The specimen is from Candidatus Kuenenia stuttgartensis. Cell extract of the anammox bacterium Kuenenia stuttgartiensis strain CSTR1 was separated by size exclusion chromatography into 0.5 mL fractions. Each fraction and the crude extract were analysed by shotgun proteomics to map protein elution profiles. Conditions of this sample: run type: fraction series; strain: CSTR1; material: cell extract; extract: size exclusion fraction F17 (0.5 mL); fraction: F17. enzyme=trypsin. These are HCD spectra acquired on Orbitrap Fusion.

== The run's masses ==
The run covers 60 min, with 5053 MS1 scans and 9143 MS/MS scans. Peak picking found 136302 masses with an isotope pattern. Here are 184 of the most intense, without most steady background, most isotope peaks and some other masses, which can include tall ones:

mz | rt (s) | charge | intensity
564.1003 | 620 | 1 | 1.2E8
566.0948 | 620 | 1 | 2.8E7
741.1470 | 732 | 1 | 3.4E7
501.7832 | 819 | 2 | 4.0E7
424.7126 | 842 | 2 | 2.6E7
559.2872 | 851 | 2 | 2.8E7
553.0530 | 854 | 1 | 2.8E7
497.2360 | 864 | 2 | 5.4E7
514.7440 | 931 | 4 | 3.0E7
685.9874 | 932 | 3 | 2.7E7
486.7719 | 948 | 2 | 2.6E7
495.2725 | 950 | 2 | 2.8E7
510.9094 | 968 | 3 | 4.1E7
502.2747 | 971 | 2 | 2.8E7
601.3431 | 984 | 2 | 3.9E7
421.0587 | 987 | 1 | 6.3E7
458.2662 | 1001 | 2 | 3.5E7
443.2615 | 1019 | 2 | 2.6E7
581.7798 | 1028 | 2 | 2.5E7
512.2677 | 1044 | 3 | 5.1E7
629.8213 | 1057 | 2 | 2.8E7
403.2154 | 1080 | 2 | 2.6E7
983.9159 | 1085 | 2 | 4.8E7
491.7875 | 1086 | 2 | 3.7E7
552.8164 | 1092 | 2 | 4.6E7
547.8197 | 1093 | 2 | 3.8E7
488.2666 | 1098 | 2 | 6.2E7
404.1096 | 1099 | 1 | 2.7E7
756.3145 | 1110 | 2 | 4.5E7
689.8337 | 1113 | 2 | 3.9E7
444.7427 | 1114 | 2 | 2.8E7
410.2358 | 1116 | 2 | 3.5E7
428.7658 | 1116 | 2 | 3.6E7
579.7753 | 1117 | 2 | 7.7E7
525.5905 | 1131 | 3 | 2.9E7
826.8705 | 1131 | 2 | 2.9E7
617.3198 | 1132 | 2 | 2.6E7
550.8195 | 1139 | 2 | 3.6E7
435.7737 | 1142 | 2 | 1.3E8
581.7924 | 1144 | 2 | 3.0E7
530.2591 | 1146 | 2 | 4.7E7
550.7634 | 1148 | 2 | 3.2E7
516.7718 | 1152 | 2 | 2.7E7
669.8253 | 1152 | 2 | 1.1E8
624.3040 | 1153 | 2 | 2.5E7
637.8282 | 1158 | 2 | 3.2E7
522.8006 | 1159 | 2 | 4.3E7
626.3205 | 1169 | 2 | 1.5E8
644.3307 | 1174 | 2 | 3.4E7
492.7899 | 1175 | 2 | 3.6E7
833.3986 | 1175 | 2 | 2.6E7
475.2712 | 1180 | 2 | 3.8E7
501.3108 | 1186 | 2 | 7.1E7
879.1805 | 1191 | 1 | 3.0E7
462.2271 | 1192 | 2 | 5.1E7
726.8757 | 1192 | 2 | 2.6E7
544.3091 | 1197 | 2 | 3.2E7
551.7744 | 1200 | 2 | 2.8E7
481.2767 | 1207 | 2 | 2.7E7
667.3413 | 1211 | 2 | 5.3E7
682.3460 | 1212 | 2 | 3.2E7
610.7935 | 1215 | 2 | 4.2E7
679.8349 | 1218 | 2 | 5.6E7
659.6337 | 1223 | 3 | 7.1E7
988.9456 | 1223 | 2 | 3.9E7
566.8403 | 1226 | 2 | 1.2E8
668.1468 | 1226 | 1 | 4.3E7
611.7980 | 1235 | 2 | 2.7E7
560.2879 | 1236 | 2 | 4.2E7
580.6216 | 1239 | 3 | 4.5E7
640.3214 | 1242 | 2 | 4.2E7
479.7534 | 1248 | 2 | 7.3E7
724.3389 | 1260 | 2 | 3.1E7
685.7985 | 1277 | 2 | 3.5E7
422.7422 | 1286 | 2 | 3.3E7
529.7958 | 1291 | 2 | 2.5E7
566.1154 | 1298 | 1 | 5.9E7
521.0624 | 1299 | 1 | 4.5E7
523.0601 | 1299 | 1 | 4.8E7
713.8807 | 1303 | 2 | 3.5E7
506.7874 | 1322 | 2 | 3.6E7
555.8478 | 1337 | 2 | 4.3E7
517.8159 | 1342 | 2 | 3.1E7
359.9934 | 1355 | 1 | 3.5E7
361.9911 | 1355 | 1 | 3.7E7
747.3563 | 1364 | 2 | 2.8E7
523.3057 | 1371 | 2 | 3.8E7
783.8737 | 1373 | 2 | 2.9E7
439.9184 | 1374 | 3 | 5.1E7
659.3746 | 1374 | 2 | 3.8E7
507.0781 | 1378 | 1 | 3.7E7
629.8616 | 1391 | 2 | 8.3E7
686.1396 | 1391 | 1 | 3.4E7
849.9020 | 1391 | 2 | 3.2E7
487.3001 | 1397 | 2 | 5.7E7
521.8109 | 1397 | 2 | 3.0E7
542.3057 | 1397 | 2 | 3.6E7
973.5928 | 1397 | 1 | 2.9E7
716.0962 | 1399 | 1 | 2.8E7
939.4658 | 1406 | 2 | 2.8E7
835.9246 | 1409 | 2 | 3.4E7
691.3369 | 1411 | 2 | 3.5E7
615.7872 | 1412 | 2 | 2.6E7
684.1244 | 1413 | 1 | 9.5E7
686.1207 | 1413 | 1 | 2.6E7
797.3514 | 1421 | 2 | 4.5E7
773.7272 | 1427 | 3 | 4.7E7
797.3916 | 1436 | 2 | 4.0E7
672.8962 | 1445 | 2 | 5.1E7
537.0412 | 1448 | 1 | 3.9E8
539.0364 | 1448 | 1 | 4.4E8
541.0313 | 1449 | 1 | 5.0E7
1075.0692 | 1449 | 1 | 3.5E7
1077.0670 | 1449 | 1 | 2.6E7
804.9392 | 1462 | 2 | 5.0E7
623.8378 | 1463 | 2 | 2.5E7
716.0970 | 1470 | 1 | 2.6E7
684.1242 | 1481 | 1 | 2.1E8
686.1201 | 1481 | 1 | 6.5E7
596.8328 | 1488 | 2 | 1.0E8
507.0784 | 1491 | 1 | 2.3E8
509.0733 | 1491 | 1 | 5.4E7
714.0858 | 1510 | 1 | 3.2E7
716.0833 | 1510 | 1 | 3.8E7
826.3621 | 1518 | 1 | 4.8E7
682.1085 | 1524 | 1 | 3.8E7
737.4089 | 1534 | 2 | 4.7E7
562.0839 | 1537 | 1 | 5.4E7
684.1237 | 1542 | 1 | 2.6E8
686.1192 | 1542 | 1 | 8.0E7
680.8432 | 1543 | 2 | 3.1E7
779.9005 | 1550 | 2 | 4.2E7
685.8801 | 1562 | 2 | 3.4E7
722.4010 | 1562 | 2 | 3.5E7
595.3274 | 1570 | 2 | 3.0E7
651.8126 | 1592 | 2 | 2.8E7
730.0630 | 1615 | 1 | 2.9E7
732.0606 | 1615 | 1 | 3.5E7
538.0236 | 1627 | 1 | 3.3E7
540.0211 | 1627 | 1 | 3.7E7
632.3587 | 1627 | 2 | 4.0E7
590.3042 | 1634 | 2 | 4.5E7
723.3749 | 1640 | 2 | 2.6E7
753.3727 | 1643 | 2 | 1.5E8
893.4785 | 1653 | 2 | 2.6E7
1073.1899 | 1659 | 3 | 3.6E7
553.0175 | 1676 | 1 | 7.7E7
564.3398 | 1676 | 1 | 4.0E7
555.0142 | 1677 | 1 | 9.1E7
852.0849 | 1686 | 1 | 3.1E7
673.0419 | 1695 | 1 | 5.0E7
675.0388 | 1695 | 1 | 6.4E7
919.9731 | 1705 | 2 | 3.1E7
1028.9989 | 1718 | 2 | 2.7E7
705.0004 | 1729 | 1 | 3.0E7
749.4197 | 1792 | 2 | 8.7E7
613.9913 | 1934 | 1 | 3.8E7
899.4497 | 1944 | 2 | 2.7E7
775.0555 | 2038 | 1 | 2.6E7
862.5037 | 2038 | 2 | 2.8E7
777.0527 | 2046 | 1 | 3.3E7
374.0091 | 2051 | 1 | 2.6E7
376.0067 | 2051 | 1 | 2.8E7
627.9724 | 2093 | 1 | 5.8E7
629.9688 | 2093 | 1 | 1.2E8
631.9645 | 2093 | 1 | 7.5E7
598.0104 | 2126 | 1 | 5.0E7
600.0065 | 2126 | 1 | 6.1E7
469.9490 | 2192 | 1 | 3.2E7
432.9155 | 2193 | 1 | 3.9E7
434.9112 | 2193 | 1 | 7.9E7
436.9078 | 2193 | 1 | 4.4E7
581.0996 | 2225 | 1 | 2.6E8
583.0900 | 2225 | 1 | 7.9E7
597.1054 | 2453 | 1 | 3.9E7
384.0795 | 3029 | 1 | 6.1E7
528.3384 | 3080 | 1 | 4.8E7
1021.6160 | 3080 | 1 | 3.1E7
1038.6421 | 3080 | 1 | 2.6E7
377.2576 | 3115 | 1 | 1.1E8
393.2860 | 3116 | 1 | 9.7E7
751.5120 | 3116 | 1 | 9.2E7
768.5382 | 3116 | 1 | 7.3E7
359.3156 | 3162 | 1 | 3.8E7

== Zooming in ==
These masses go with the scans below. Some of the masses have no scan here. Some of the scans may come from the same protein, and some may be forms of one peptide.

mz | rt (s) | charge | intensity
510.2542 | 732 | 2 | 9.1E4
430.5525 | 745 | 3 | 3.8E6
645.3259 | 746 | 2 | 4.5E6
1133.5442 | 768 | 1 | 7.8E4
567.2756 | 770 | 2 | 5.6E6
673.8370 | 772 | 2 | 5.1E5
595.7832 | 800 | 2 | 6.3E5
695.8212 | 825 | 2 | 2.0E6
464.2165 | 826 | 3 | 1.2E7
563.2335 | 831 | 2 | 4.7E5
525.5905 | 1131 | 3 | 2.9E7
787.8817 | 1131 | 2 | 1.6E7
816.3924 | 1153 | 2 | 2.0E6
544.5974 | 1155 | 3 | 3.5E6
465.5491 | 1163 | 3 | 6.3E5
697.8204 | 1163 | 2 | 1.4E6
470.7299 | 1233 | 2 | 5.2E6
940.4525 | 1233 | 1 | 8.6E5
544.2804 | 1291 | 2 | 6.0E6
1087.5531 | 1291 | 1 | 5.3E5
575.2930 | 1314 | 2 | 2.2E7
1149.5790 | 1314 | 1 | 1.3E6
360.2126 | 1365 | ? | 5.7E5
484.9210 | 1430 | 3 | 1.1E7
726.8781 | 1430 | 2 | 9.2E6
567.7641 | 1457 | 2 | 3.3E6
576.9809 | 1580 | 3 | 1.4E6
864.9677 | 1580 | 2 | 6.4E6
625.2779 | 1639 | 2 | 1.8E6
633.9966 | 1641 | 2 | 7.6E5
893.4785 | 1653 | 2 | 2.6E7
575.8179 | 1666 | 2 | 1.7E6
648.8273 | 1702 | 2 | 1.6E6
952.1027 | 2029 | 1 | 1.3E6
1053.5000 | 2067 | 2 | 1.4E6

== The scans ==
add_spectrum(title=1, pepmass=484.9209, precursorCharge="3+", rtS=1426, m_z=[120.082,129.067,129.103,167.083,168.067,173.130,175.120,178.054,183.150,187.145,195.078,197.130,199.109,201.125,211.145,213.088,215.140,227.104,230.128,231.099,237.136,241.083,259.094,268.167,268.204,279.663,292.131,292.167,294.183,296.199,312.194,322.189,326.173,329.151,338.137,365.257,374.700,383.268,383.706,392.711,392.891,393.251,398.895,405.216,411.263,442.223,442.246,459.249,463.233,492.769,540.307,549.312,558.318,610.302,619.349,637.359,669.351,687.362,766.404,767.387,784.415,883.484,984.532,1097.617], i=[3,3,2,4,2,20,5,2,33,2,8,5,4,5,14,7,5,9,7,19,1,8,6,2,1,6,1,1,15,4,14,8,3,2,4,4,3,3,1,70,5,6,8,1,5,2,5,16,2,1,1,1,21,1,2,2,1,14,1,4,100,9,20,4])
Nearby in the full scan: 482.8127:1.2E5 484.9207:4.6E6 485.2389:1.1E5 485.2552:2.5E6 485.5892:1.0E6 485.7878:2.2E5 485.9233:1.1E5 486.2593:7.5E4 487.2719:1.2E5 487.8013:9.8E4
Match: EEPLTVPEVHFR 99%
Peaks accounted for:
* 120.08 = immonium F
* 173.13 = int TV-CO
* 175.12 = y1
* 183.15 = int PL-CO
* 187.15 = int LT-CO
* 197.13 = int VP
* 199.11 = int EP-CO
* 201.13 = int TV
* 211.15 = int PL
* 215.14 = int LT
* 227.10 = int EP
* 230.13 = y3++
* 231.10 = a2
* 237.14 = int VH
* 241.08 = b2-H2O
* 259.09 = b2
* 279.66 = y4++
* 294.18 = int PLT-H2O
* 312.19 = int PLT
* 322.19 = y2
* 326.17 = int VPE
* 338.14 = b3-H2O
* 383.71 = y6-H2O++
* 392.71 = y6++
* 398.90 = y10+++
* 411.26 = int PLTV
* 442.22 = y3-NH3
* 442.25 = y7++
* 459.25 = y3
* 463.23 = int PEVH
* 492.77 = y8++
* 540.31 = y9-H2O++
* 549.31 = y9++
* 558.32 = y4
* 610.30 = int PEVHF
* 637.36 = int PLTVPE
* 669.35 = b6
* 687.36 = y5
* 766.40 = b7
* 767.39 = y6-NH3
* 784.42 = y6
* 883.48 = y7
* 984.53 = y8
* 1097.62 = y9

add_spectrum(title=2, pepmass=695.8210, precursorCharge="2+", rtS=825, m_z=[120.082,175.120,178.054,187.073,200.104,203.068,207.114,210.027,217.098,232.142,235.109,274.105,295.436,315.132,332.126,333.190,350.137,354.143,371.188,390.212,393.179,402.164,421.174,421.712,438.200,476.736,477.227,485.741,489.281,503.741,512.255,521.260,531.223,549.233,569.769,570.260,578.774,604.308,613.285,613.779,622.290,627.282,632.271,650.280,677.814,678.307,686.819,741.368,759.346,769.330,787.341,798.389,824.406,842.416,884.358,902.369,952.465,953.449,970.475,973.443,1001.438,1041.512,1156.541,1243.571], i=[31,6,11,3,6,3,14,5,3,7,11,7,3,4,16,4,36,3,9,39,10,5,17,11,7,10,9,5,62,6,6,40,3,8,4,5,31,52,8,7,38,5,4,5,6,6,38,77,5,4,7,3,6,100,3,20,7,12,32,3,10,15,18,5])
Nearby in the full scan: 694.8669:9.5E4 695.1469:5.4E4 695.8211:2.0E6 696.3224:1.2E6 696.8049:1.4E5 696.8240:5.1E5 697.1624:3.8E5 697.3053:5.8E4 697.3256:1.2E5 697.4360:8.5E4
Match: FSDAQTHDVGTGR 99%
Peaks accounted for:
* 120.08 = immonium F
* 175.12 = y1
* 187.07 = int DA
* 200.10 = int AQ
* 203.07 = int SD
* 207.11 = a2
* 217.10 = b2-H2O
* 232.14 = y2
* 235.11 = b2
* 274.11 = int SDA
* 315.13 = int DAQ
* 332.13 = b3-H2O
* 333.19 = y3
* 350.14 = b3
* 354.14 = int THD
* 371.19 = y7++
* 390.21 = y4
* 393.18 = a4
* 402.16 = int SDAQ
* 421.17 = b4
* 421.71 = y8++
* 476.74 = y9-H2O++
* 477.23 = y9-NH3++
* 485.74 = y9++
* 489.28 = y5
* 512.26 = y10-H2O++
* 521.26 = y10++
* 531.22 = b5-H2O
* 549.23 = b5
* 569.77 = y11-H2O++
* 570.26 = y11-NH3++
* 578.77 = y11++
* 604.31 = y6
* 613.29 = y12-H2O++
* 613.78 = y12-NH3++
* 622.29 = y12++
* 632.27 = b6-H2O
* 650.28 = b6
* 686.82 = precursor-H2O++
* 741.37 = y7
* 759.35 = a7
* 769.33 = b7-H2O
* 787.34 = b7
* 824.41 = y8-H2O
* 842.42 = y8
* 884.36 = b8-H2O
* 902.37 = b8
* 952.47 = y9-H2O
* 953.45 = y9-NH3
* 970.48 = y9
* 973.44 = a9
* 1001.44 = b9
* 1041.51 = y10
* 1156.54 = y11
* 1243.57 = y12

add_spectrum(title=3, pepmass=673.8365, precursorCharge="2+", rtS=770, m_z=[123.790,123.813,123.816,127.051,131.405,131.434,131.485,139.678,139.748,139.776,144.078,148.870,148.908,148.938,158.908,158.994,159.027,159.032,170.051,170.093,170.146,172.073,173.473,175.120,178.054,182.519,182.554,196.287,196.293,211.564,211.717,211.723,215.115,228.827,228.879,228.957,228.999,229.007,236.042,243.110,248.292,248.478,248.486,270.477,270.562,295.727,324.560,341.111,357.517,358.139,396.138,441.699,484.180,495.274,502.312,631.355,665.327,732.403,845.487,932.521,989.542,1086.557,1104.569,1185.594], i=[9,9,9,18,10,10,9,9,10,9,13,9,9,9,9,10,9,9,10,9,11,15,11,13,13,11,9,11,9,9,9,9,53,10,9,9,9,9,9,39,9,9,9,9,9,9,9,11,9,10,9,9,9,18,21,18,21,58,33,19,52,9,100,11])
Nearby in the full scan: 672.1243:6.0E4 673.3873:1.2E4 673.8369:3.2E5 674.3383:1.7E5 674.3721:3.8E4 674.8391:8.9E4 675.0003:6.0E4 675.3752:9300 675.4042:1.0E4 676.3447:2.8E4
Match: [+57.0215]-NADGSLTEAQKR 80% or none of these 20%
Peaks accounted for:
* 144.08 = a1
* 172.07 = b1
* 175.12 = y1
* 215.12 = a2
* 243.11 = b2
* 341.11 = b3-NH3
* 358.14 = b3
* 484.18 = b5-H2O
* 495.27 = y9++
* 502.31 = y4
* 631.36 = y5
* 665.33 = precursor-NH3++
* 732.40 = y6
* 845.49 = y7
* 932.52 = y8
* 989.54 = y9
* 1086.56 = y10-H2O
* 1104.57 = y10

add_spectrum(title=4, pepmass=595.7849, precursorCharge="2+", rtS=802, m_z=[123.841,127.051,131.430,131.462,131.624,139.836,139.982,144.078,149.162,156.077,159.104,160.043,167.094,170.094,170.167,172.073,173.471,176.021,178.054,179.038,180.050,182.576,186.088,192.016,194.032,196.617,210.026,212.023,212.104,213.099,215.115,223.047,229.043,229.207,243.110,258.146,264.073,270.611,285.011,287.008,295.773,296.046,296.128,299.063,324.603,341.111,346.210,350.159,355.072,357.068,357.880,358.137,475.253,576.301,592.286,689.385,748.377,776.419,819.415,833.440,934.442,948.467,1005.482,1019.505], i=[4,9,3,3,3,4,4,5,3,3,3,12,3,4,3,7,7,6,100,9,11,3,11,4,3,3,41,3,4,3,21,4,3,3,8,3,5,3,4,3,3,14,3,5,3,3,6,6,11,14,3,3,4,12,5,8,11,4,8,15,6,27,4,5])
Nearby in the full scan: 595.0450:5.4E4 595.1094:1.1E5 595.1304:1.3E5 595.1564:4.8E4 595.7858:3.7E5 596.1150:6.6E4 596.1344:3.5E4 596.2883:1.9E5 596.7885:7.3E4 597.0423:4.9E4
Match: [+57.0215]-NADGSLTEAQK 90%
Peaks accounted for:
* 144.08 = a1
* 172.07 = b1
* 215.12 = a2
* 243.11 = b2
* 258.15 = y2-NH3
* 341.11 = b3-NH3
* 346.21 = y3
* 358.14 = b3
* 475.25 = y4
* 576.30 = y5
* 689.39 = y6
* 776.42 = y7
* 833.44 = y8
* 948.47 = y9
* 1019.51 = y10

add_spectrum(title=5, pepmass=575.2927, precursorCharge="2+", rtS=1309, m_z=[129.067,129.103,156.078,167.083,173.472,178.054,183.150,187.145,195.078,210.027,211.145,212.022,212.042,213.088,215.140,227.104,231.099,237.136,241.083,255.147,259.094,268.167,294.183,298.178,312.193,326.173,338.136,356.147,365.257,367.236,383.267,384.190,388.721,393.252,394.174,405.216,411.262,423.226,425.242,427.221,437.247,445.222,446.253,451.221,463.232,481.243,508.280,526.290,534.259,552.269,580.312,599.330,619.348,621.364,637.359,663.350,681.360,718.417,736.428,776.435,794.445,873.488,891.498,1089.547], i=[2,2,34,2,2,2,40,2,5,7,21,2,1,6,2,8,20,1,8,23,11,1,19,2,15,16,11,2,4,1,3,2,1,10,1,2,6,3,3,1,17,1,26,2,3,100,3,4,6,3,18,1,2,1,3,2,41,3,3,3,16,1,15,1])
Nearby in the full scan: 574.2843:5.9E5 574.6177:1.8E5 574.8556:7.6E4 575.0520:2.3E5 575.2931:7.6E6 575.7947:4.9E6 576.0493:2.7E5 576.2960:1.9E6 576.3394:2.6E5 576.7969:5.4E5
Relative to scan 1, the neutral mass is about 303.17 Da lighter. Recurring here: scan 1's b2. Moved by the same mass: scan 1's y3 to 156.08 (y1 here), y4 to 255.15 (y2 here), y5 to 384.19 (y3 here), y6 to 481.24 (y4 here), y7 to 580.31 (y5 here).
Match: EEPLTVPEVH 99%
Peaks accounted for:
* 156.08 = y1
* 183.15 = int PL-CO
* 187.15 = int LT-CO
* 211.15 = int PL
* 215.14 = int LT
* 227.10 = int EP
* 231.10 = a2
* 237.14 = y2-H2O
* 241.08 = b2-H2O
* 255.15 = y2
* 259.09 = b2
* 294.18 = int PLT-H2O
* 298.18 = int TVP
* 312.19 = int PLT
* 326.17 = int VPE
* 338.14 = b3-H2O
* 356.15 = b3
* 384.19 = y3
* 388.72 = y7-H2O++
* 411.26 = int PLTV
* 425.24 = int VPEV
* 427.22 = int TVPE
* 437.25 = y8-H2O++
* 446.25 = y8++
* 451.22 = b4-H2O
* 463.23 = y4-H2O
* 481.24 = y4
* 552.27 = b5-H2O
* 580.31 = y5
* 637.36 = int PLTVPE
* 663.35 = y6-H2O
* 681.36 = y6
* 776.44 = y7-H2O
* 794.45 = y7
* 873.49 = y8-H2O
* 891.50 = y8

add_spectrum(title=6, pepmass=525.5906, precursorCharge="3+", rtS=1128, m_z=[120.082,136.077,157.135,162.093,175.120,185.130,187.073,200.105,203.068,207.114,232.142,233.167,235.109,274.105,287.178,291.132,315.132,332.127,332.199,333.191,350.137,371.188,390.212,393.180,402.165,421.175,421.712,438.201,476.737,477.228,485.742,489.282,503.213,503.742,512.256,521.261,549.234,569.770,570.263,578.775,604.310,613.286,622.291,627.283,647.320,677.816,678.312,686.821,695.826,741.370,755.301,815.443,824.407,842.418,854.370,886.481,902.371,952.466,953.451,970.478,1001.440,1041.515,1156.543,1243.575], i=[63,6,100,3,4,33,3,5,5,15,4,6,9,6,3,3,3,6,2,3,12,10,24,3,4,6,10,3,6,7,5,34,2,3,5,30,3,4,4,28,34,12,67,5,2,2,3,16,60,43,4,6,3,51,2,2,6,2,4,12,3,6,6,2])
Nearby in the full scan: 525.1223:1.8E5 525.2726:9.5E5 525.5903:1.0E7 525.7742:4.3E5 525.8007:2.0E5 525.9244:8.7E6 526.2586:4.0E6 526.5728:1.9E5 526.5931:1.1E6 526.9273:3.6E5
Relative to scan 2, this peptide measures about 184.12 Da heavier. Recurring here: scan 2's y9, y9++, y10, y10++, y11, y11++, y12 and y12++.
Match: ALFSDAQTHDVGTGR 99%
Peaks accounted for:
* 120.08 = immonium F
* 157.14 = a2
* 175.12 = y1
* 185.13 = b2
* 187.07 = int DA
* 200.11 = int AQ
* 203.07 = int SD
* 207.11 = int FS-CO
* 232.14 = y2
* 235.11 = int FS
* 274.11 = int SDA
* 315.13 = int DAQ
* 332.13 = int FSD-H2O
* 332.20 = b3
* 333.19 = y3
* 350.14 = int FSD
* 371.19 = y7++
* 390.21 = y4
* 402.17 = int SDAQ
* 421.18 = int FSDA
* 421.71 = y8++
* 476.74 = y9-H2O++
* 477.23 = b9-H2O++
* 485.74 = y9++
* 489.28 = y5
* 512.26 = y10-H2O++
* 521.26 = y10++
* 569.77 = y11-H2O++
* 570.26 = y11-NH3++
* 578.78 = y11++
* 604.31 = y6
* 613.29 = b12-NH3++
* 622.29 = y12++
* 686.82 = y13-H2O++
* 695.83 = y13++
* 741.37 = y7
* 824.41 = y8-H2O
* 842.42 = y8
* 952.47 = y9-H2O
* 953.45 = b9-H2O
* 970.48 = y9
* 1041.52 = y10
* 1156.54 = y11
* 1243.58 = y12

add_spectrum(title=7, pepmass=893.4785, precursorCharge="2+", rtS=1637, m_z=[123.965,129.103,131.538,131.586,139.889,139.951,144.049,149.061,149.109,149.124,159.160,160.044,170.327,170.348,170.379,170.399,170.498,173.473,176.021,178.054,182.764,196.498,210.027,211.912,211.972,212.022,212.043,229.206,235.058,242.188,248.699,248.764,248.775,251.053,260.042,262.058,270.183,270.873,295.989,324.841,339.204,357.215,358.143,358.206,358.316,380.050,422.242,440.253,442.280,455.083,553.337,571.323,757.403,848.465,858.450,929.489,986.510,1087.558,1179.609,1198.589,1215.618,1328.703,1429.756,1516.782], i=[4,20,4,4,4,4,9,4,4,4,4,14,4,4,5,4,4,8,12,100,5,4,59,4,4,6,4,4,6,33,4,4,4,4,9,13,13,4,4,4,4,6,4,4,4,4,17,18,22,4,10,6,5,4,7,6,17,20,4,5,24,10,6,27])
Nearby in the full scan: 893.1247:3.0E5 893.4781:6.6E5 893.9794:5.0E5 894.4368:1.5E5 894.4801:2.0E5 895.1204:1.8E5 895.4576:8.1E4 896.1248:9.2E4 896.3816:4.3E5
Match: [+57.0215]-VISTIQTGATWEPLGR 70% or none of these 30%
Peaks accounted for:
* 129.10 = a1
* 242.19 = a2
* 270.18 = b2
* 339.20 = b3-H2O
* 357.22 = b3
* 440.25 = b4-H2O
* 442.28 = y4
* 553.34 = b5-H2O
* 571.32 = y5
* 757.40 = y6
* 858.45 = y7
* 929.49 = y8
* 986.51 = y9
* 1087.56 = y10
* 1198.59 = y11-NH3
* 1215.62 = y11
* 1328.70 = y12
* 1429.76 = y13
* 1516.78 = y14

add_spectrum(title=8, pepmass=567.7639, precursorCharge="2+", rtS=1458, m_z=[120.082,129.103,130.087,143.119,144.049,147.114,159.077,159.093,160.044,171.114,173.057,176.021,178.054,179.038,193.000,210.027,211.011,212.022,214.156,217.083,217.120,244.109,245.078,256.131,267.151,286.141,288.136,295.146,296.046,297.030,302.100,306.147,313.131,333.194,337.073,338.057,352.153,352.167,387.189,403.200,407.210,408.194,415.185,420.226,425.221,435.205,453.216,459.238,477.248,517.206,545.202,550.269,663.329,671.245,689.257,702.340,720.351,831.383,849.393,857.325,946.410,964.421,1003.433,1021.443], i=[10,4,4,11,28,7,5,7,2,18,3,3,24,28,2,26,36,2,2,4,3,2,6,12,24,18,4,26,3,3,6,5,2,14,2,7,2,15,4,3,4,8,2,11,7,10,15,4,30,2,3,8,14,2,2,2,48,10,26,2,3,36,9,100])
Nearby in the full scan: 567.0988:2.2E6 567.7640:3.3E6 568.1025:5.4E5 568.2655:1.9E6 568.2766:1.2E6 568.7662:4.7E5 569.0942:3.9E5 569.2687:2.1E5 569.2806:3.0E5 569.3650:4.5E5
Match: LGDEGWGSWK 99%
Peaks accounted for:
* 129.10 = y1-H2O
* 130.09 = y1-NH3
* 143.12 = a2
* 147.11 = y1
* 159.09 = immonium W
* 171.11 = b2
* 173.06 = int GD
* 217.08 = int DE-CO
* 244.11 = int GW
* 245.08 = int DE
* 286.14 = b3
* 302.10 = int GDE
* 333.19 = y2
* 352.17 = y6-NH3++
* 387.19 = a4
* 403.20 = y3-NH3
* 415.19 = b4
* 420.23 = y3
* 459.24 = y4-H2O
* 477.25 = y4
* 663.33 = y5
* 702.34 = y6-H2O
* 720.35 = y6
* 831.38 = y7-H2O
* 849.39 = y7
* 946.41 = y8-H2O
* 964.42 = y8
* 1003.43 = y9-H2O
* 1021.44 = y9

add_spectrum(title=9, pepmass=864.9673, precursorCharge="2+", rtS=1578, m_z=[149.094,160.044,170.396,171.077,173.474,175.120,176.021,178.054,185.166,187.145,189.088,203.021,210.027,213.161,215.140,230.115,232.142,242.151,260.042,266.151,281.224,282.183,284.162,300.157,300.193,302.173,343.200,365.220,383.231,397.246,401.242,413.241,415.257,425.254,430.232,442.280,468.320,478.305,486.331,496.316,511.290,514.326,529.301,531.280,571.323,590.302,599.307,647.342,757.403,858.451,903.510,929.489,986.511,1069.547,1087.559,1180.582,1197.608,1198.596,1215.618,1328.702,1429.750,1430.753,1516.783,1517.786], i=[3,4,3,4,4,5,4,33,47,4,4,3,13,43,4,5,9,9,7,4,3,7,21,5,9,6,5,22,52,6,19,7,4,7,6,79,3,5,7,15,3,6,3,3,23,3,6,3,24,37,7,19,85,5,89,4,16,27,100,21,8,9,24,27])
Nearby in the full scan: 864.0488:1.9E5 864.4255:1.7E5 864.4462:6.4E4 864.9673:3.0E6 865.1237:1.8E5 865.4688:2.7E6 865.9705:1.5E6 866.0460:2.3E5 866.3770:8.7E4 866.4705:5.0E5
Match: VISTIQTGATWEPLGR 99%
Peaks accounted for:
* 171.08 = int ST-H2O
* 175.12 = y1
* 185.17 = a2
* 187.15 = int TI-CO
* 189.09 = int ST
* 213.16 = b2
* 215.14 = int TI
* 230.12 = int QT
* 232.14 = y2
* 242.15 = int IQ
* 282.18 = b3-H2O
* 284.16 = int IST-H2O
* 300.19 = b3
* 302.17 = int IST
* 343.20 = int TIQ
* 383.23 = b4-H2O
* 401.24 = b4
* 415.26 = int ISTI
* 425.25 = y4-NH3
* 430.23 = int STIQ
* 442.28 = y4
* 486.33 = a5
* 496.32 = b5-H2O
* 514.33 = b5
* 571.32 = y5
* 599.31 = y11-H2O++
* 757.40 = y6
* 858.45 = y7
* 929.49 = y8
* 986.51 = y9
* 1069.55 = y10-H2O
* 1087.56 = y10
* 1197.61 = y11-H2O
* 1198.60 = y11-NH3
* 1215.62 = y11
* 1328.70 = y12
* 1429.75 = y13
* 1430.75 = y13 isotope
* 1516.78 = y14
* 1517.79 = y14 isotope

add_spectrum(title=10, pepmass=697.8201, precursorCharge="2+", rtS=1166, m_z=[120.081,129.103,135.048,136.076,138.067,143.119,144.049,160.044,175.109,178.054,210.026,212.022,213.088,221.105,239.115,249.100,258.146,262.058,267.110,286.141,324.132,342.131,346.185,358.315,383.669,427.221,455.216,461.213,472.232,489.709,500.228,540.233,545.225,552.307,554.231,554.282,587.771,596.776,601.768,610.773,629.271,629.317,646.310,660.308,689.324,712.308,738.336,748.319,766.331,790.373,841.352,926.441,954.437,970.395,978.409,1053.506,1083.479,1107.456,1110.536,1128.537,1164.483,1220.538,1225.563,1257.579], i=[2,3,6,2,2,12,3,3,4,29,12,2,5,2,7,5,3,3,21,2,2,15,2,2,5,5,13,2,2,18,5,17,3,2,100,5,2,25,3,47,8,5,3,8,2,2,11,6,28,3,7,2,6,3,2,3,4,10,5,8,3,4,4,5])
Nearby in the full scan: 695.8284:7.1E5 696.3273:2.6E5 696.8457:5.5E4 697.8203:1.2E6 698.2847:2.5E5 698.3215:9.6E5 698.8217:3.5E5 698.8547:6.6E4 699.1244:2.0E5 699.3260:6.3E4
Match: HEGFTGHPDEIVG 99%
Peaks accounted for:
* 120.08 = immonium F
* 175.11 = y2
* 213.09 = int PD
* 239.12 = a2
* 249.10 = b2-H2O
* 267.11 = b2
* 324.13 = b3
* 342.13 = int PDE
* 383.67 = b7++
* 455.22 = int PDEI
* 489.71 = b9++
* 545.23 = b10-H2O++
* 554.23 = b10++
* 554.28 = int PDEIV
* 601.77 = b11-H2O++
* 610.77 = b11++
* 629.27 = b6
* 629.32 = y6
* 660.31 = b12++
* 738.34 = a7
* 748.32 = b7-H2O
* 766.33 = b7
* 978.41 = b9
* 1053.51 = y10-H2O
* 1107.46 = b10
* 1110.54 = y11-H2O
* 1128.54 = y11
* 1220.54 = b11
* 1257.58 = y12

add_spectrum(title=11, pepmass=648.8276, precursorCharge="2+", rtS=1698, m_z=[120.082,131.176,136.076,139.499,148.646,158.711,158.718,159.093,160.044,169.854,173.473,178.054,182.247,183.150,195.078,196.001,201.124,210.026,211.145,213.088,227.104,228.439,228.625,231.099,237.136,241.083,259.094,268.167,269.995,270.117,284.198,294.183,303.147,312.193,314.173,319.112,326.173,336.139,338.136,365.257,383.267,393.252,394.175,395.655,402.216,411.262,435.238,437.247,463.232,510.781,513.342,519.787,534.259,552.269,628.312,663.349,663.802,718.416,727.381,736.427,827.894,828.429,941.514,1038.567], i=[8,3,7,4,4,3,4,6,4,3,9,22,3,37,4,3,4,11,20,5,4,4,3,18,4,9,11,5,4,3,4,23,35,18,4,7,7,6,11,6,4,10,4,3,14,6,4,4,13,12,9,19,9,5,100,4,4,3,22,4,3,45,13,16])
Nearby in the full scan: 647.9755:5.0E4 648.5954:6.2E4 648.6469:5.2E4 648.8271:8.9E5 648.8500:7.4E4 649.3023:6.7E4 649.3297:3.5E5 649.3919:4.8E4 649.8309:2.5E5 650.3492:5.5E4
Relative to scan 5, the neutral mass is about 147.07 Da heavier. Recurring here: that scan's b2. Moved by the same mass: that scan's y1 to 303.15 (y2 here), y2 to 402.22 (y3 here), y4 to 628.31 (y5 here), y5 to 727.38 (y6 here), y6 to 828.43 (y7 here).
Match: EEPLTVPEVHF 99%
Peaks accounted for:
* 120.08 = immonium F
* 183.15 = int PL-CO
* 201.12 = int TV
* 211.15 = int PL
* 227.10 = int EP
* 231.10 = a2
* 237.14 = int VH
* 241.08 = b2-H2O
* 259.09 = b2
* 294.18 = int PLT-H2O
* 303.15 = y2
* 312.19 = int PLT
* 326.17 = int VPE
* 338.14 = b3-H2O
* 402.22 = y3
* 411.26 = int PLTV
* 463.23 = int PEVH
* 510.78 = y9-H2O++
* 519.79 = y9++
* 552.27 = b5-H2O
* 628.31 = y5
* 727.38 = y6
* 828.43 = y7
* 941.51 = y8
* 1038.57 = y9

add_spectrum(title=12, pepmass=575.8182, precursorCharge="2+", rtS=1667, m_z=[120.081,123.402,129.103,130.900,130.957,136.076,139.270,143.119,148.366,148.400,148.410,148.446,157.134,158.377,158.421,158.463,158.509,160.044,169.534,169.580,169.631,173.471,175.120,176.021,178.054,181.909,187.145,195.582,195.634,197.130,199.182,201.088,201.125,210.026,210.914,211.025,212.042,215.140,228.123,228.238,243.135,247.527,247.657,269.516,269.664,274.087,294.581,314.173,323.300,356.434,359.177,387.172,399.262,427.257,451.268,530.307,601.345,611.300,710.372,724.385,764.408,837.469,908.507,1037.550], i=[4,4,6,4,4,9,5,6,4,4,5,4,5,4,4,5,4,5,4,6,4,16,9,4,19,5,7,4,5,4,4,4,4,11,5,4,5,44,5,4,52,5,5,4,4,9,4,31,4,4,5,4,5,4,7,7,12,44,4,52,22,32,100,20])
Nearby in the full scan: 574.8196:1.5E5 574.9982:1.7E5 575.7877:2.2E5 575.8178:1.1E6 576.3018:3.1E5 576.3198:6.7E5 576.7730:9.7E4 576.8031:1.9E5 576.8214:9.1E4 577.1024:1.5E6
Match: LEALIC[+57.0215]YIR 99%
Peaks accounted for:
* 136.08 = immonium Y
* 175.12 = y1
* 201.09 = int EA
* 215.14 = a2
* 243.14 = b2
* 314.17 = b3
* 399.26 = a4
* 427.26 = b4
* 451.27 = y3
* 611.30 = y4
* 724.39 = y5
* 837.47 = y6
* 908.51 = y7
* 1037.55 = y8

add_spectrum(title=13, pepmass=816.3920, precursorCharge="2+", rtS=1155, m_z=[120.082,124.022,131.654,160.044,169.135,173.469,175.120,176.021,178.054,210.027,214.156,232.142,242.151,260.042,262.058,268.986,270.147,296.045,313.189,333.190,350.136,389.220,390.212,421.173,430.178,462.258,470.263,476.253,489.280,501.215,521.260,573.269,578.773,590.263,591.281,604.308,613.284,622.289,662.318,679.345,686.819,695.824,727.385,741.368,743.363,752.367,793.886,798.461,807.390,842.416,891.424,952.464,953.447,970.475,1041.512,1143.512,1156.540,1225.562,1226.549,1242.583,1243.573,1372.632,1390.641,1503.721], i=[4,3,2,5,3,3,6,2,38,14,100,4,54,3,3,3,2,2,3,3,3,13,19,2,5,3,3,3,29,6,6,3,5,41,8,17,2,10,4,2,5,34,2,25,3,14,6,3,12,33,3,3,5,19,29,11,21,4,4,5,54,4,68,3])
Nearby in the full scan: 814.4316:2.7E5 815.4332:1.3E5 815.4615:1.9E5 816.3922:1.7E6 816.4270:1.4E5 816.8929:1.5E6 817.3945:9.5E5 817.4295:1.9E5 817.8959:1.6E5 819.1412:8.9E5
Relative to scan 6, the neutral mass is about 57.02 Da heavier. Recurring here: scan 6's y9, y10, y10++, y11, y11++, y12, y12++ and y13++. Shifted by that mass: scan 6's b2 to 242.15, b3 to 389.22.
Match: [+57.0215]-ALFSDAQTHDVGTGR 85% or none of these 15%
Peaks accounted for:
* 120.08 = immonium F
* 175.12 = y1
* 214.16 = a2
* 232.14 = y2
* 242.15 = b2
* 333.19 = y3
* 350.14 = int FSD
* 389.22 = b3
* 390.21 = y4
* 421.17 = int FSDA
* 476.25 = b4
* 489.28 = y5
* 521.26 = y10++
* 573.27 = b5-H2O
* 578.77 = y11++
* 591.28 = b5
* 604.31 = y6
* 613.28 = b11-NH3++
* 622.29 = y12++
* 662.32 = b6
* 686.82 = y13-H2O++
* 695.82 = y13++
* 741.37 = y7
* 743.36 = y14-H2O++
* 752.37 = y14++
* 807.39 = precursor-H2O++
* 842.42 = y8
* 891.42 = b8
* 952.46 = y9-H2O
* 953.45 = y9-NH3
* 970.48 = y9
* 1041.51 = y10
* 1143.51 = b10
* 1156.54 = y11
* 1225.56 = b11-NH3
* 1226.55 = y12-NH3
* 1242.58 = b11
* 1243.57 = y12
* 1372.63 = y13-H2O
* 1390.64 = y13
* 1503.72 = y14

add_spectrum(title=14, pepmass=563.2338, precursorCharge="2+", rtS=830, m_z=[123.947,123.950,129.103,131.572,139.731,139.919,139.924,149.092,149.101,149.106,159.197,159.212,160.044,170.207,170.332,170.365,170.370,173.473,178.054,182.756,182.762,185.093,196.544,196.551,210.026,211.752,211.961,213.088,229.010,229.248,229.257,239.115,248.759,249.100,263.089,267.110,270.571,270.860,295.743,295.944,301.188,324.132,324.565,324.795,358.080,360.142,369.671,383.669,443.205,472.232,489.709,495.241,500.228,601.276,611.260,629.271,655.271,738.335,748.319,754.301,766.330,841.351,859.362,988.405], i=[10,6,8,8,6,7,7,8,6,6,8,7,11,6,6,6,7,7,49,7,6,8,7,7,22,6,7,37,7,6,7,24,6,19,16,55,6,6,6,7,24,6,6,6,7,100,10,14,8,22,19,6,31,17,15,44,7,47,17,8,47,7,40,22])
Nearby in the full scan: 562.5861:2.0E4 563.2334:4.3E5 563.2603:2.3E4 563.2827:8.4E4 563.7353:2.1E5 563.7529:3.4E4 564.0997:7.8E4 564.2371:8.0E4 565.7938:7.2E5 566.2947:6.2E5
Relative to scan 10, this peptide measures about 269.17 Da lighter. Shared peaks include that scan's b2, b3, b6, b7, b7++ and b9++. Moved by the same mass: that scan's y6 to 360.14 (y3 here), y11 to 859.36 (y8 here), y12 to 988.41 (y9 here).
Match: HEGFTGHPDE 99%
Peaks accounted for:
* 185.09 = int PD-CO
* 213.09 = int PD
* 239.12 = a2
* 249.10 = b2-H2O
* 263.09 = y2
* 267.11 = b2
* 324.13 = b3
* 360.14 = y3
* 383.67 = b7++
* 443.21 = int FTGH
* 489.71 = b9++
* 601.28 = a6
* 611.26 = b6-H2O
* 629.27 = b6
* 655.27 = y6
* 738.34 = a7
* 748.32 = b7-H2O
* 766.33 = b7
* 841.35 = y8-H2O
* 859.36 = y8
* 988.41 = y9

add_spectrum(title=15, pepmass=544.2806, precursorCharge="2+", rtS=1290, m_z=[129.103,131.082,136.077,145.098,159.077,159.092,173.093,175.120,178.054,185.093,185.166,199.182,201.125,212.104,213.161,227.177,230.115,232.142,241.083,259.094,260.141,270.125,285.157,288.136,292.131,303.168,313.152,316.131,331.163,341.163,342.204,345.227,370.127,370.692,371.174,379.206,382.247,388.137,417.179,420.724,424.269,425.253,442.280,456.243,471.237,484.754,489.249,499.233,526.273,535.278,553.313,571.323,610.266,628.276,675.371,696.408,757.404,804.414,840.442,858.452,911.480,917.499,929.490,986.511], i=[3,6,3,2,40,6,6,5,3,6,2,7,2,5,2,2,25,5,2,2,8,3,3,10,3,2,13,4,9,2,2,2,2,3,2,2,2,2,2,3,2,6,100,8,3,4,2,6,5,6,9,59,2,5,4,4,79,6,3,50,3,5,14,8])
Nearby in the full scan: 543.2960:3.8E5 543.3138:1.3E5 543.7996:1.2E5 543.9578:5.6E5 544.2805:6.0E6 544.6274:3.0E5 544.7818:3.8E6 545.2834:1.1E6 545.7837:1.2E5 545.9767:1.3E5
Against scan 9, this peptide measures about 641.37 Da lighter. The peaks in common include that scan's y1, y2, y4, y5, y6, y7, y8 and y9.
Match: TGATWEPLGR 99%
Peaks accounted for:
* 131.08 = a2
* 145.10 = int AT-CO
* 159.08 = b2
* 159.09 = immonium W
* 173.09 = int AT
* 175.12 = y1
* 212.10 = b3-H2O
* 230.12 = b3
* 232.14 = y2
* 260.14 = int TW-CO
* 270.13 = int TW-H2O
* 288.14 = int TW
* 303.17 = a4
* 313.15 = b4-H2O
* 316.13 = int WE
* 331.16 = b4
* 345.23 = y3
* 370.69 = y6-NH3++
* 379.21 = y6++
* 417.18 = int TWE
* 420.72 = y7-H2O++
* 424.27 = y4-H2O
* 425.25 = y4-NH3
* 442.28 = y4
* 456.24 = y8-H2O++
* 484.75 = y9-H2O++
* 499.23 = b5-H2O
* 526.27 = int WEPL
* 535.28 = precursor-H2O++
* 553.31 = y5-H2O
* 571.32 = y5
* 628.28 = b6-H2O
* 757.40 = y6
* 840.44 = y7-H2O
* 858.45 = y7
* 911.48 = y8-H2O
* 929.49 = y8
* 986.51 = y9

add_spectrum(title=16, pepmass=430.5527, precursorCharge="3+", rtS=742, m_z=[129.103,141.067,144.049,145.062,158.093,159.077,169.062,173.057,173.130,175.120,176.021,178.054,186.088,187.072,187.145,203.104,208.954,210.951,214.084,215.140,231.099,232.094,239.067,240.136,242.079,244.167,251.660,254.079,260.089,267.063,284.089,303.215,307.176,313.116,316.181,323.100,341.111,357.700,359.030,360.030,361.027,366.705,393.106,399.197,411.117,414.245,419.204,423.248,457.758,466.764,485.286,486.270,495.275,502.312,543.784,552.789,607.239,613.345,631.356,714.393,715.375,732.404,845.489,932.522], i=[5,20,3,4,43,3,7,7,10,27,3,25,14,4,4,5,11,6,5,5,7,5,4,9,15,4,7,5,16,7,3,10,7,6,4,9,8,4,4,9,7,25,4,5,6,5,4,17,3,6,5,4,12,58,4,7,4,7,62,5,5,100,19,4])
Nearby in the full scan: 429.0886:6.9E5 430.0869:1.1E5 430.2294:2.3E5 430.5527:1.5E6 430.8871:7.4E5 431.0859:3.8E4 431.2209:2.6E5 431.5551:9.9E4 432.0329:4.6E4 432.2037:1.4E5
Match: NADGSLTEAQKR 99%
Peaks accounted for:
* 145.06 = int GS
* 158.09 = a2
* 159.08 = int AD-CO
* 169.06 = b2-NH3
* 173.06 = int DG
* 175.12 = y1
* 186.09 = b2
* 187.07 = int AD
* 187.15 = int LT-CO
* 203.10 = int TE-CO
* 215.14 = int LT
* 231.10 = int TE
* 242.08 = int DGS-H2O
* 251.66 = y4++
* 260.09 = int DGS
* 284.09 = b3-NH3
* 303.22 = y2
* 307.18 = y5-H2O++
* 316.18 = y5++
* 341.11 = b4-NH3
* 357.70 = y6-H2O++
* 366.71 = y6++
* 414.25 = y3-NH3
* 423.25 = y7++
* 457.76 = y8-H2O++
* 466.76 = y8++
* 485.29 = y4-NH3
* 486.27 = y9-H2O++
* 495.28 = y9++
* 502.31 = y4
* 543.78 = y10-H2O++
* 552.79 = y10++
* 613.35 = y5-H2O
* 631.36 = y5
* 714.39 = y6-H2O
* 715.38 = y6-NH3
* 732.40 = y6
* 845.49 = y7
* 932.52 = y8

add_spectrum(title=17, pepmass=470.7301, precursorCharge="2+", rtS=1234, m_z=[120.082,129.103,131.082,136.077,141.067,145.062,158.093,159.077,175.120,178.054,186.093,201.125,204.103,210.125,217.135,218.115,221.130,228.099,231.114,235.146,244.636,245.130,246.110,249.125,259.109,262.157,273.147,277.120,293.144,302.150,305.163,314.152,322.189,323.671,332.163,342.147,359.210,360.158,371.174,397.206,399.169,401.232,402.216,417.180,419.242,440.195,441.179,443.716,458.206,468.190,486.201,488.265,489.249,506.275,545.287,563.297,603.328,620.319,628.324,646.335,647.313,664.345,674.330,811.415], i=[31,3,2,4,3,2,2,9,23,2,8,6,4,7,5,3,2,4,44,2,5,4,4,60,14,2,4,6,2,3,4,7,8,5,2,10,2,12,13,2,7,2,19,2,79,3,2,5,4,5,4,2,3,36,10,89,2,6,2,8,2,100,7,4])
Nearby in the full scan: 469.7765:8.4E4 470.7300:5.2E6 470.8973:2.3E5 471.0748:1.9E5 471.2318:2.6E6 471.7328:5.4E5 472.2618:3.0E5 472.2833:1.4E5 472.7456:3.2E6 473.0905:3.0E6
Match: EFTGSPFR 99%
Peaks accounted for:
* 120.08 = immonium F
* 131.08 = int TG-CO
* 141.07 = int TG-H2O
* 145.06 = int GS
* 158.09 = y1-NH3
* 159.08 = int TG
* 175.12 = y1
* 228.10 = int TGS-H2O
* 244.64 = y4-H2O++
* 245.13 = y4-NH3++
* 246.11 = int TGS
* 249.13 = a2
* 259.11 = b2-H2O
* 273.15 = y5-H2O++
* 277.12 = b2
* 305.16 = y2-NH3
* 314.15 = int SPF-H2O
* 322.19 = y2
* 323.67 = y6-H2O++
* 332.16 = int SPF
* 360.16 = b3-H2O
* 397.21 = y7-H2O++
* 401.23 = y3-H2O
* 402.22 = y3-NH3
* 417.18 = b4-H2O
* 419.24 = y3
* 488.27 = y4-H2O
* 489.25 = y4-NH3
* 506.28 = y4
* 545.29 = y5-H2O
* 563.30 = y5
* 646.34 = y6-H2O
* 647.31 = y6-NH3
* 664.35 = y6
* 811.42 = y7

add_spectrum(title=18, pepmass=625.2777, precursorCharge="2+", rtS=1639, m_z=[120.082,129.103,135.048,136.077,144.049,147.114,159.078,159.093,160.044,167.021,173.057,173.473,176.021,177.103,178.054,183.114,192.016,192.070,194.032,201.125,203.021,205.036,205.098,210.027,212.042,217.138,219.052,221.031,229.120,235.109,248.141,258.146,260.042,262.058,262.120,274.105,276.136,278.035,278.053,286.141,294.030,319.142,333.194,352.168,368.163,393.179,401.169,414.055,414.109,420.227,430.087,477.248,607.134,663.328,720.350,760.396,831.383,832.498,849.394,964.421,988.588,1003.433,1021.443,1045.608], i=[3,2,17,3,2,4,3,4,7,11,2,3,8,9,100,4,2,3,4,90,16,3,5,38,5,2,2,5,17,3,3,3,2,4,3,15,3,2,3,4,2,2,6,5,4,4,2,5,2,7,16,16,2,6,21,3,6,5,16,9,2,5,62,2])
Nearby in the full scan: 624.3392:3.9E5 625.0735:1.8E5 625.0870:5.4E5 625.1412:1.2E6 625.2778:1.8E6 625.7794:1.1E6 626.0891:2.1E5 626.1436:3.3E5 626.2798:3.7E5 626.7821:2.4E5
Compared with scan 8, this peptide measures about 115.03 Da heavier. Shared peaks include that scan's y2, y3, y4, y5, y6, y7, y8 and y9. Shifted by that mass: scan 8's b2 to 286.14 (b3 here), b3 to 401.17 (b4 here).
Match: DLGDEGWGSWK 99%
Peaks accounted for:
* 129.10 = y1-H2O
* 147.11 = y1
* 159.09 = immonium W
* 173.06 = int GD
* 201.13 = a2
* 229.12 = b2
* 258.15 = a3
* 286.14 = b3
* 333.19 = y2
* 352.17 = y6-NH3++
* 401.17 = b4
* 420.23 = y3
* 477.25 = y4
* 663.33 = y5
* 720.35 = y6
* 831.38 = y7-H2O
* 849.39 = y7
* 964.42 = y8
* 1003.43 = y9-H2O
* 1021.44 = y9

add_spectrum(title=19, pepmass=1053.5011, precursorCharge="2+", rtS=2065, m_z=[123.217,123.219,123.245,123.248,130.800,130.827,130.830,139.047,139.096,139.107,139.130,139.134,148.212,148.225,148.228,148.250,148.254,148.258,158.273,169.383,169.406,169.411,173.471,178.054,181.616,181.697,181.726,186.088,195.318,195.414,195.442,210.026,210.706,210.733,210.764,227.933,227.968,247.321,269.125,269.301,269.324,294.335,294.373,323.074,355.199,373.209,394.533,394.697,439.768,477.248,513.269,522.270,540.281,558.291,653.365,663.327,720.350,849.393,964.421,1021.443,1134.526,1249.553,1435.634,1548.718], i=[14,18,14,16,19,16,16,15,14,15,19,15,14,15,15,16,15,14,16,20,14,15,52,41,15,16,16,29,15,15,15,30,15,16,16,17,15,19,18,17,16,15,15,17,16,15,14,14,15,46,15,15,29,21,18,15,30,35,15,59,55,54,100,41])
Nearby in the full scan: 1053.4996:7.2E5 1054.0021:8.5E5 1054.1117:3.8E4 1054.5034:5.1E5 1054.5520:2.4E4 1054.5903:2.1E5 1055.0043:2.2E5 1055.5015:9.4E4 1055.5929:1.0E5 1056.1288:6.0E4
Relative to scan 18, the neutral mass is about 856.45 Da heavier. Shared peaks include that scan's y4, y5, y6, y7, y8 and y9.
Match: GQTTGLIWDLGDEGWGSWK 99%
Peaks accounted for:
* 186.09 = b2
* 269.13 = b3-H2O
* 373.21 = int TTGL
* 477.25 = y4
* 540.28 = b6-H2O
* 558.29 = b6
* 653.37 = b7-H2O
* 663.33 = y5
* 720.35 = y6
* 849.39 = y7
* 964.42 = y8
* 1021.44 = y9
* 1134.53 = y10
* 1249.55 = y11
* 1435.63 = y12
* 1548.72 = y13

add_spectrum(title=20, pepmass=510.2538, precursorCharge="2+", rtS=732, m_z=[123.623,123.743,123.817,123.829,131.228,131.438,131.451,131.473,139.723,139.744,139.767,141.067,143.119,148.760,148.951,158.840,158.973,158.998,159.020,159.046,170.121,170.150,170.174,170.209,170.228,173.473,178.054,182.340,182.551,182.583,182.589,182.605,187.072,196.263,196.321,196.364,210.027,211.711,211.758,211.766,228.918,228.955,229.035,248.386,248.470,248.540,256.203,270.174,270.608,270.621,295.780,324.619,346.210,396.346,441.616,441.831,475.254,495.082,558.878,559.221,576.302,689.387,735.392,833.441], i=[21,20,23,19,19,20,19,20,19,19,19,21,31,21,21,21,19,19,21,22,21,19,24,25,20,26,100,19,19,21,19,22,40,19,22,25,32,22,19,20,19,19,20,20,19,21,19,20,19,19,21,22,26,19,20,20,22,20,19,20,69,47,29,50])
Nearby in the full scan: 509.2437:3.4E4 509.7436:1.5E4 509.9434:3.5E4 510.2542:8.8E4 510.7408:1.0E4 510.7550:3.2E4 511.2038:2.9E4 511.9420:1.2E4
Against scan 4, this peptide measures about 171.06 Da lighter. Recurring here: scan 4's y3, y4, y5, y6 and y8. Shifted by that mass: that scan's b3 to 187.07 (b2 here).
Match: ADGSLTEAQK 99%
Peaks accounted for:
* 187.07 = b2
* 346.21 = y3
* 475.25 = y4
* 576.30 = y5
* 689.39 = y6
* 833.44 = y8

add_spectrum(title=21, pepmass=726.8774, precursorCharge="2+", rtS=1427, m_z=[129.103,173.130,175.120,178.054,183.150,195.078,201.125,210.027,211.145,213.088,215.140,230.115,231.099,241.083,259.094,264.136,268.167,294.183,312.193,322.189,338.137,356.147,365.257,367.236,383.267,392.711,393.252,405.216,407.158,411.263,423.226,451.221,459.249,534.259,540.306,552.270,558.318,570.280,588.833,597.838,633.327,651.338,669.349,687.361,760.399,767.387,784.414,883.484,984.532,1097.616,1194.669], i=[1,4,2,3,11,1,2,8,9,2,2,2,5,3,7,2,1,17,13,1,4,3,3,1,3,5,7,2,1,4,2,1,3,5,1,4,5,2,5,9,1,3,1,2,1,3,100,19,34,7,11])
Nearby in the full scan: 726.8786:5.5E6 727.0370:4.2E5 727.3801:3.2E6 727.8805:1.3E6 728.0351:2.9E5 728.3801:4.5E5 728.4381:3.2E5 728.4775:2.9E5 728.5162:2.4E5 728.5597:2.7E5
The same neutral mass as scan 1, at another charge and at about the same time. Recurring here: that scan's y3, y4, y5, y6, y6++, y7, y8 and y9.
Match: EEPLTVPEVHFR 99%
Peaks accounted for:
* 173.13 = int TV-CO
* 175.12 = y1
* 183.15 = int PL-CO
* 201.13 = int TV
* 211.15 = int PL
* 215.14 = int LT
* 231.10 = a2
* 241.08 = b2-H2O
* 259.09 = b2
* 294.18 = int PLT-H2O
* 312.19 = int PLT
* 322.19 = y2
* 338.14 = b3-H2O
* 356.15 = b3
* 392.71 = y6++
* 411.26 = int PLTV
* 451.22 = b4-H2O
* 459.25 = y3
* 540.31 = y9-H2O++
* 552.27 = b5-H2O
* 558.32 = y4
* 570.28 = b5
* 588.83 = y10-H2O++
* 597.84 = y10++
* 651.34 = b6-H2O
* 669.35 = b6
* 687.36 = y5
* 767.39 = y6-NH3
* 784.41 = y6
* 883.48 = y7
* 984.53 = y8
* 1097.62 = y9
* 1194.67 = y10

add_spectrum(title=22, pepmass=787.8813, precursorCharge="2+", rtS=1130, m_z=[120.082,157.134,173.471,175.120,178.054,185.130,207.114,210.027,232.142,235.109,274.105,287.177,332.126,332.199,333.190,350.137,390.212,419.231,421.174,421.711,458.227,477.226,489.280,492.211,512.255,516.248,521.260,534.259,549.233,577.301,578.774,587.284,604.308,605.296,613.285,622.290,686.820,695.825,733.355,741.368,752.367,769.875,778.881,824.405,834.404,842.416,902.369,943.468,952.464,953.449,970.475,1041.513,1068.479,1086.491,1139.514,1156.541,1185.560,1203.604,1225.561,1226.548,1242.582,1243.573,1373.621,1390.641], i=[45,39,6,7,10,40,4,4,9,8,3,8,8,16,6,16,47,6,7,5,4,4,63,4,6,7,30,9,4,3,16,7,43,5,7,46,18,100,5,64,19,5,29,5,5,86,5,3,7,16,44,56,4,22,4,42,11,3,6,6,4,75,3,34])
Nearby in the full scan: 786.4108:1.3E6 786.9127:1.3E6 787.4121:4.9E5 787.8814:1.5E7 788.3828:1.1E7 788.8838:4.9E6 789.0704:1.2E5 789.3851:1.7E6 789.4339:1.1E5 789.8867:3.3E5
Same neutral mass as scan 6, in a different charge state and at about the same time. The peaks in common include that scan's y9, y10, y10++, y11, y11++, y12, y12++ and y13++.
Match: ALFSDAQTHDVGTGR 99%
Peaks accounted for:
* 120.08 = immonium F
* 157.13 = a2
* 175.12 = y1
* 185.13 = b2
* 207.11 = int FS-CO
* 232.14 = y2
* 235.11 = int FS
* 274.11 = int SDA
* 332.13 = int FSD-H2O
* 332.20 = b3
* 333.19 = y3
* 350.14 = int FSD
* 390.21 = y4
* 419.23 = b4
* 421.17 = int FSDA
* 421.71 = y8++
* 477.23 = b9-H2O++
* 489.28 = y5
* 512.26 = y10-H2O++
* 516.25 = b5-H2O
* 521.26 = y10++
* 534.26 = b5
* 577.30 = a6
* 578.77 = y11++
* 587.28 = b6-H2O
* 604.31 = y6
* 605.30 = b6
* 613.29 = b12-NH3++
* 622.29 = y12++
* 686.82 = y13-H2O++
* 695.83 = y13++
* 733.36 = b7
* 741.37 = y7
* 752.37 = y14++
* 778.88 = precursor-H2O++
* 824.41 = y8-H2O
* 834.40 = b8
* 842.42 = y8
* 952.46 = y9-H2O
* 953.45 = b9-H2O
* 970.48 = y9
* 1041.51 = y10
* 1068.48 = b10-H2O
* 1086.49 = b10
* 1139.51 = y11-NH3
* 1156.54 = y11
* 1185.56 = b11
* 1225.56 = b12-NH3
* 1226.55 = y12-NH3
* 1242.58 = b12
* 1243.57 = y12
* 1373.62 = y13-NH3
* 1390.64 = y13

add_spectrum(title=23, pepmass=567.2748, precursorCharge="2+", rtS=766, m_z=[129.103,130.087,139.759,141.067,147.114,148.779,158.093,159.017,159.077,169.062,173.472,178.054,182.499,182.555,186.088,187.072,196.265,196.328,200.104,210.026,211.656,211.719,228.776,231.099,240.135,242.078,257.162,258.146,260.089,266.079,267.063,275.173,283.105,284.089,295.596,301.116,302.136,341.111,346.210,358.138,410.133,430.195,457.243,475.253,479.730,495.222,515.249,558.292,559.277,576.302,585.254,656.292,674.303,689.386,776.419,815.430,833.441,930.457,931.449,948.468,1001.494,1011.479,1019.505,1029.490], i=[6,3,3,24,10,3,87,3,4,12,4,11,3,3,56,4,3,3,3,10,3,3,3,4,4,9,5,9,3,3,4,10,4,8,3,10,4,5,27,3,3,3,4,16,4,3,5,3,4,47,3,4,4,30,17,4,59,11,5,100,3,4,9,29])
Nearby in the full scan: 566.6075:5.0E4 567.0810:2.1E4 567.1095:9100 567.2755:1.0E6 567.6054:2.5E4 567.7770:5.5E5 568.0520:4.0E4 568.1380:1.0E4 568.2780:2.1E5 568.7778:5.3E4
Compared with scan 4, this peptide measures about 57.02 Da lighter. Recurring here: that scan's y3, y4, y5, y6, y7, y8, y9 and y10. Moved by the same mass: scan 4's b2 to 186.09, b3 to 301.12.
Match: NADGSLTEAQK 99%
Peaks accounted for:
* 129.10 = y1-H2O
* 130.09 = y1-NH3
* 147.11 = y1
* 158.09 = a2
* 159.08 = int AD-CO
* 169.06 = b2-NH3
* 186.09 = b2
* 187.07 = int AD
* 200.10 = int AQ
* 231.10 = int TE
* 242.08 = int DGS-H2O
* 257.16 = y2-H2O
* 258.15 = y2-NH3
* 260.09 = int DGS
* 275.17 = y2
* 283.11 = b3-H2O
* 284.09 = b3-NH3
* 301.12 = b3
* 302.14 = int TEA
* 341.11 = b4-NH3
* 346.21 = y3
* 358.14 = b4
* 430.20 = int TEAQ
* 457.24 = y4-H2O
* 475.25 = y4
* 558.29 = y5-H2O
* 559.28 = y5-NH3
* 576.30 = y5
* 689.39 = y6
* 776.42 = y7
* 815.43 = y8-H2O
* 833.44 = y8
* 930.46 = y9-H2O
* 931.45 = y9-NH3
* 948.47 = y9
* 1001.49 = y10-H2O
* 1019.51 = y10

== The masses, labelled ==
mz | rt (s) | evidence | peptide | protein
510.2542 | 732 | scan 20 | ADGSLTEAQK | kuste2860
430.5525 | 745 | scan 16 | NADGSLTEAQKR | kuste2860
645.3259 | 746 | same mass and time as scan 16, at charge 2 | NADGSLTEAQKR | kuste2860
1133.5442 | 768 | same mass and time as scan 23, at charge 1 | NADGSLTEAQK | kuste2860
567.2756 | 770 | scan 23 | NADGSLTEAQK | kuste2860
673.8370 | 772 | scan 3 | [+57.0215]-NADGSLTEAQKR (uncertain) | kuste2860, if the peptide is right
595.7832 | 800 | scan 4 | [+57.0215]-NADGSLTEAQK | kuste2860
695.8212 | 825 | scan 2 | FSDAQTHDVGTGR | kuste2860
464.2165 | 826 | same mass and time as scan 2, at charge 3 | FSDAQTHDVGTGR | kuste2860
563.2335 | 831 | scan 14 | HEGFTGHPDE | kuste2860
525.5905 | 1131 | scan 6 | ALFSDAQTHDVGTGR | kuste2860
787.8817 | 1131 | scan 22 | ALFSDAQTHDVGTGR | kuste2860
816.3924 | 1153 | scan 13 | [+57.0215]-ALFSDAQTHDVGTGR | kuste2860
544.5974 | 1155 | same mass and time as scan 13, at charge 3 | [+57.0215]-ALFSDAQTHDVGTGR | kuste2860
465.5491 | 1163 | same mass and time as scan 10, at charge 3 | HEGFTGHPDEIVG | kuste2860
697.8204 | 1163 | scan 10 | HEGFTGHPDEIVG | kuste2860
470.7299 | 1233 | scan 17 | EFTGSPFR | kuste2860
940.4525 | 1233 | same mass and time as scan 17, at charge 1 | EFTGSPFR | kuste2860
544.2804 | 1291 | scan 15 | TGATWEPLGR | kuste2860
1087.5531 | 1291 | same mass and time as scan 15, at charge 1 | TGATWEPLGR | kuste2860
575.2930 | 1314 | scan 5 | EEPLTVPEVH | kuste2860
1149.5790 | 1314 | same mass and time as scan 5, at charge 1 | EEPLTVPEVH | kuste2860
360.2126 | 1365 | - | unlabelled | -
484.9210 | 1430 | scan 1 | EEPLTVPEVHFR | kuste2860
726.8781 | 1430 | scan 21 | EEPLTVPEVHFR | kuste2860
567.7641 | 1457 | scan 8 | LGDEGWGSWK | kuste2860
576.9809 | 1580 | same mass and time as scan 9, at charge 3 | VISTIQTGATWEPLGR | kuste2860
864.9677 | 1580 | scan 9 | VISTIQTGATWEPLGR | kuste2860
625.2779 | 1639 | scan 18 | DLGDEGWGSWK | kuste2860
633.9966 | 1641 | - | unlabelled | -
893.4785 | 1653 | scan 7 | [+57.0215]-VISTIQTGATWEPLGR (uncertain) | kuste2860, if the peptide is right
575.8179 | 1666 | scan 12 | LEALIC[+57.0215]YIR | kuste2860
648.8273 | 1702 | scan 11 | EEPLTVPEVHF | kuste2860
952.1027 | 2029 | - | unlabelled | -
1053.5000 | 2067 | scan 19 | GQTTGLIWDLGDEGWGSWK | kuste2860

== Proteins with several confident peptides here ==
- Scans 1, 2, 4, 5, 6, 8, 9, 10, 11, 12, 13, 14, 15, 16, 17, 18, 19, 20, 21, 22 and 23: 17 peptides of Hydrazine synthase subunit gamma (kuste2860, Q1Q0T3, Kuenenia stuttgartiensis). These scans cover residues 44-71, 110-128, 144-156, 183-191, 194-213 and 238-252 of its 353 residues. Scans 3 and 7 may belong here too.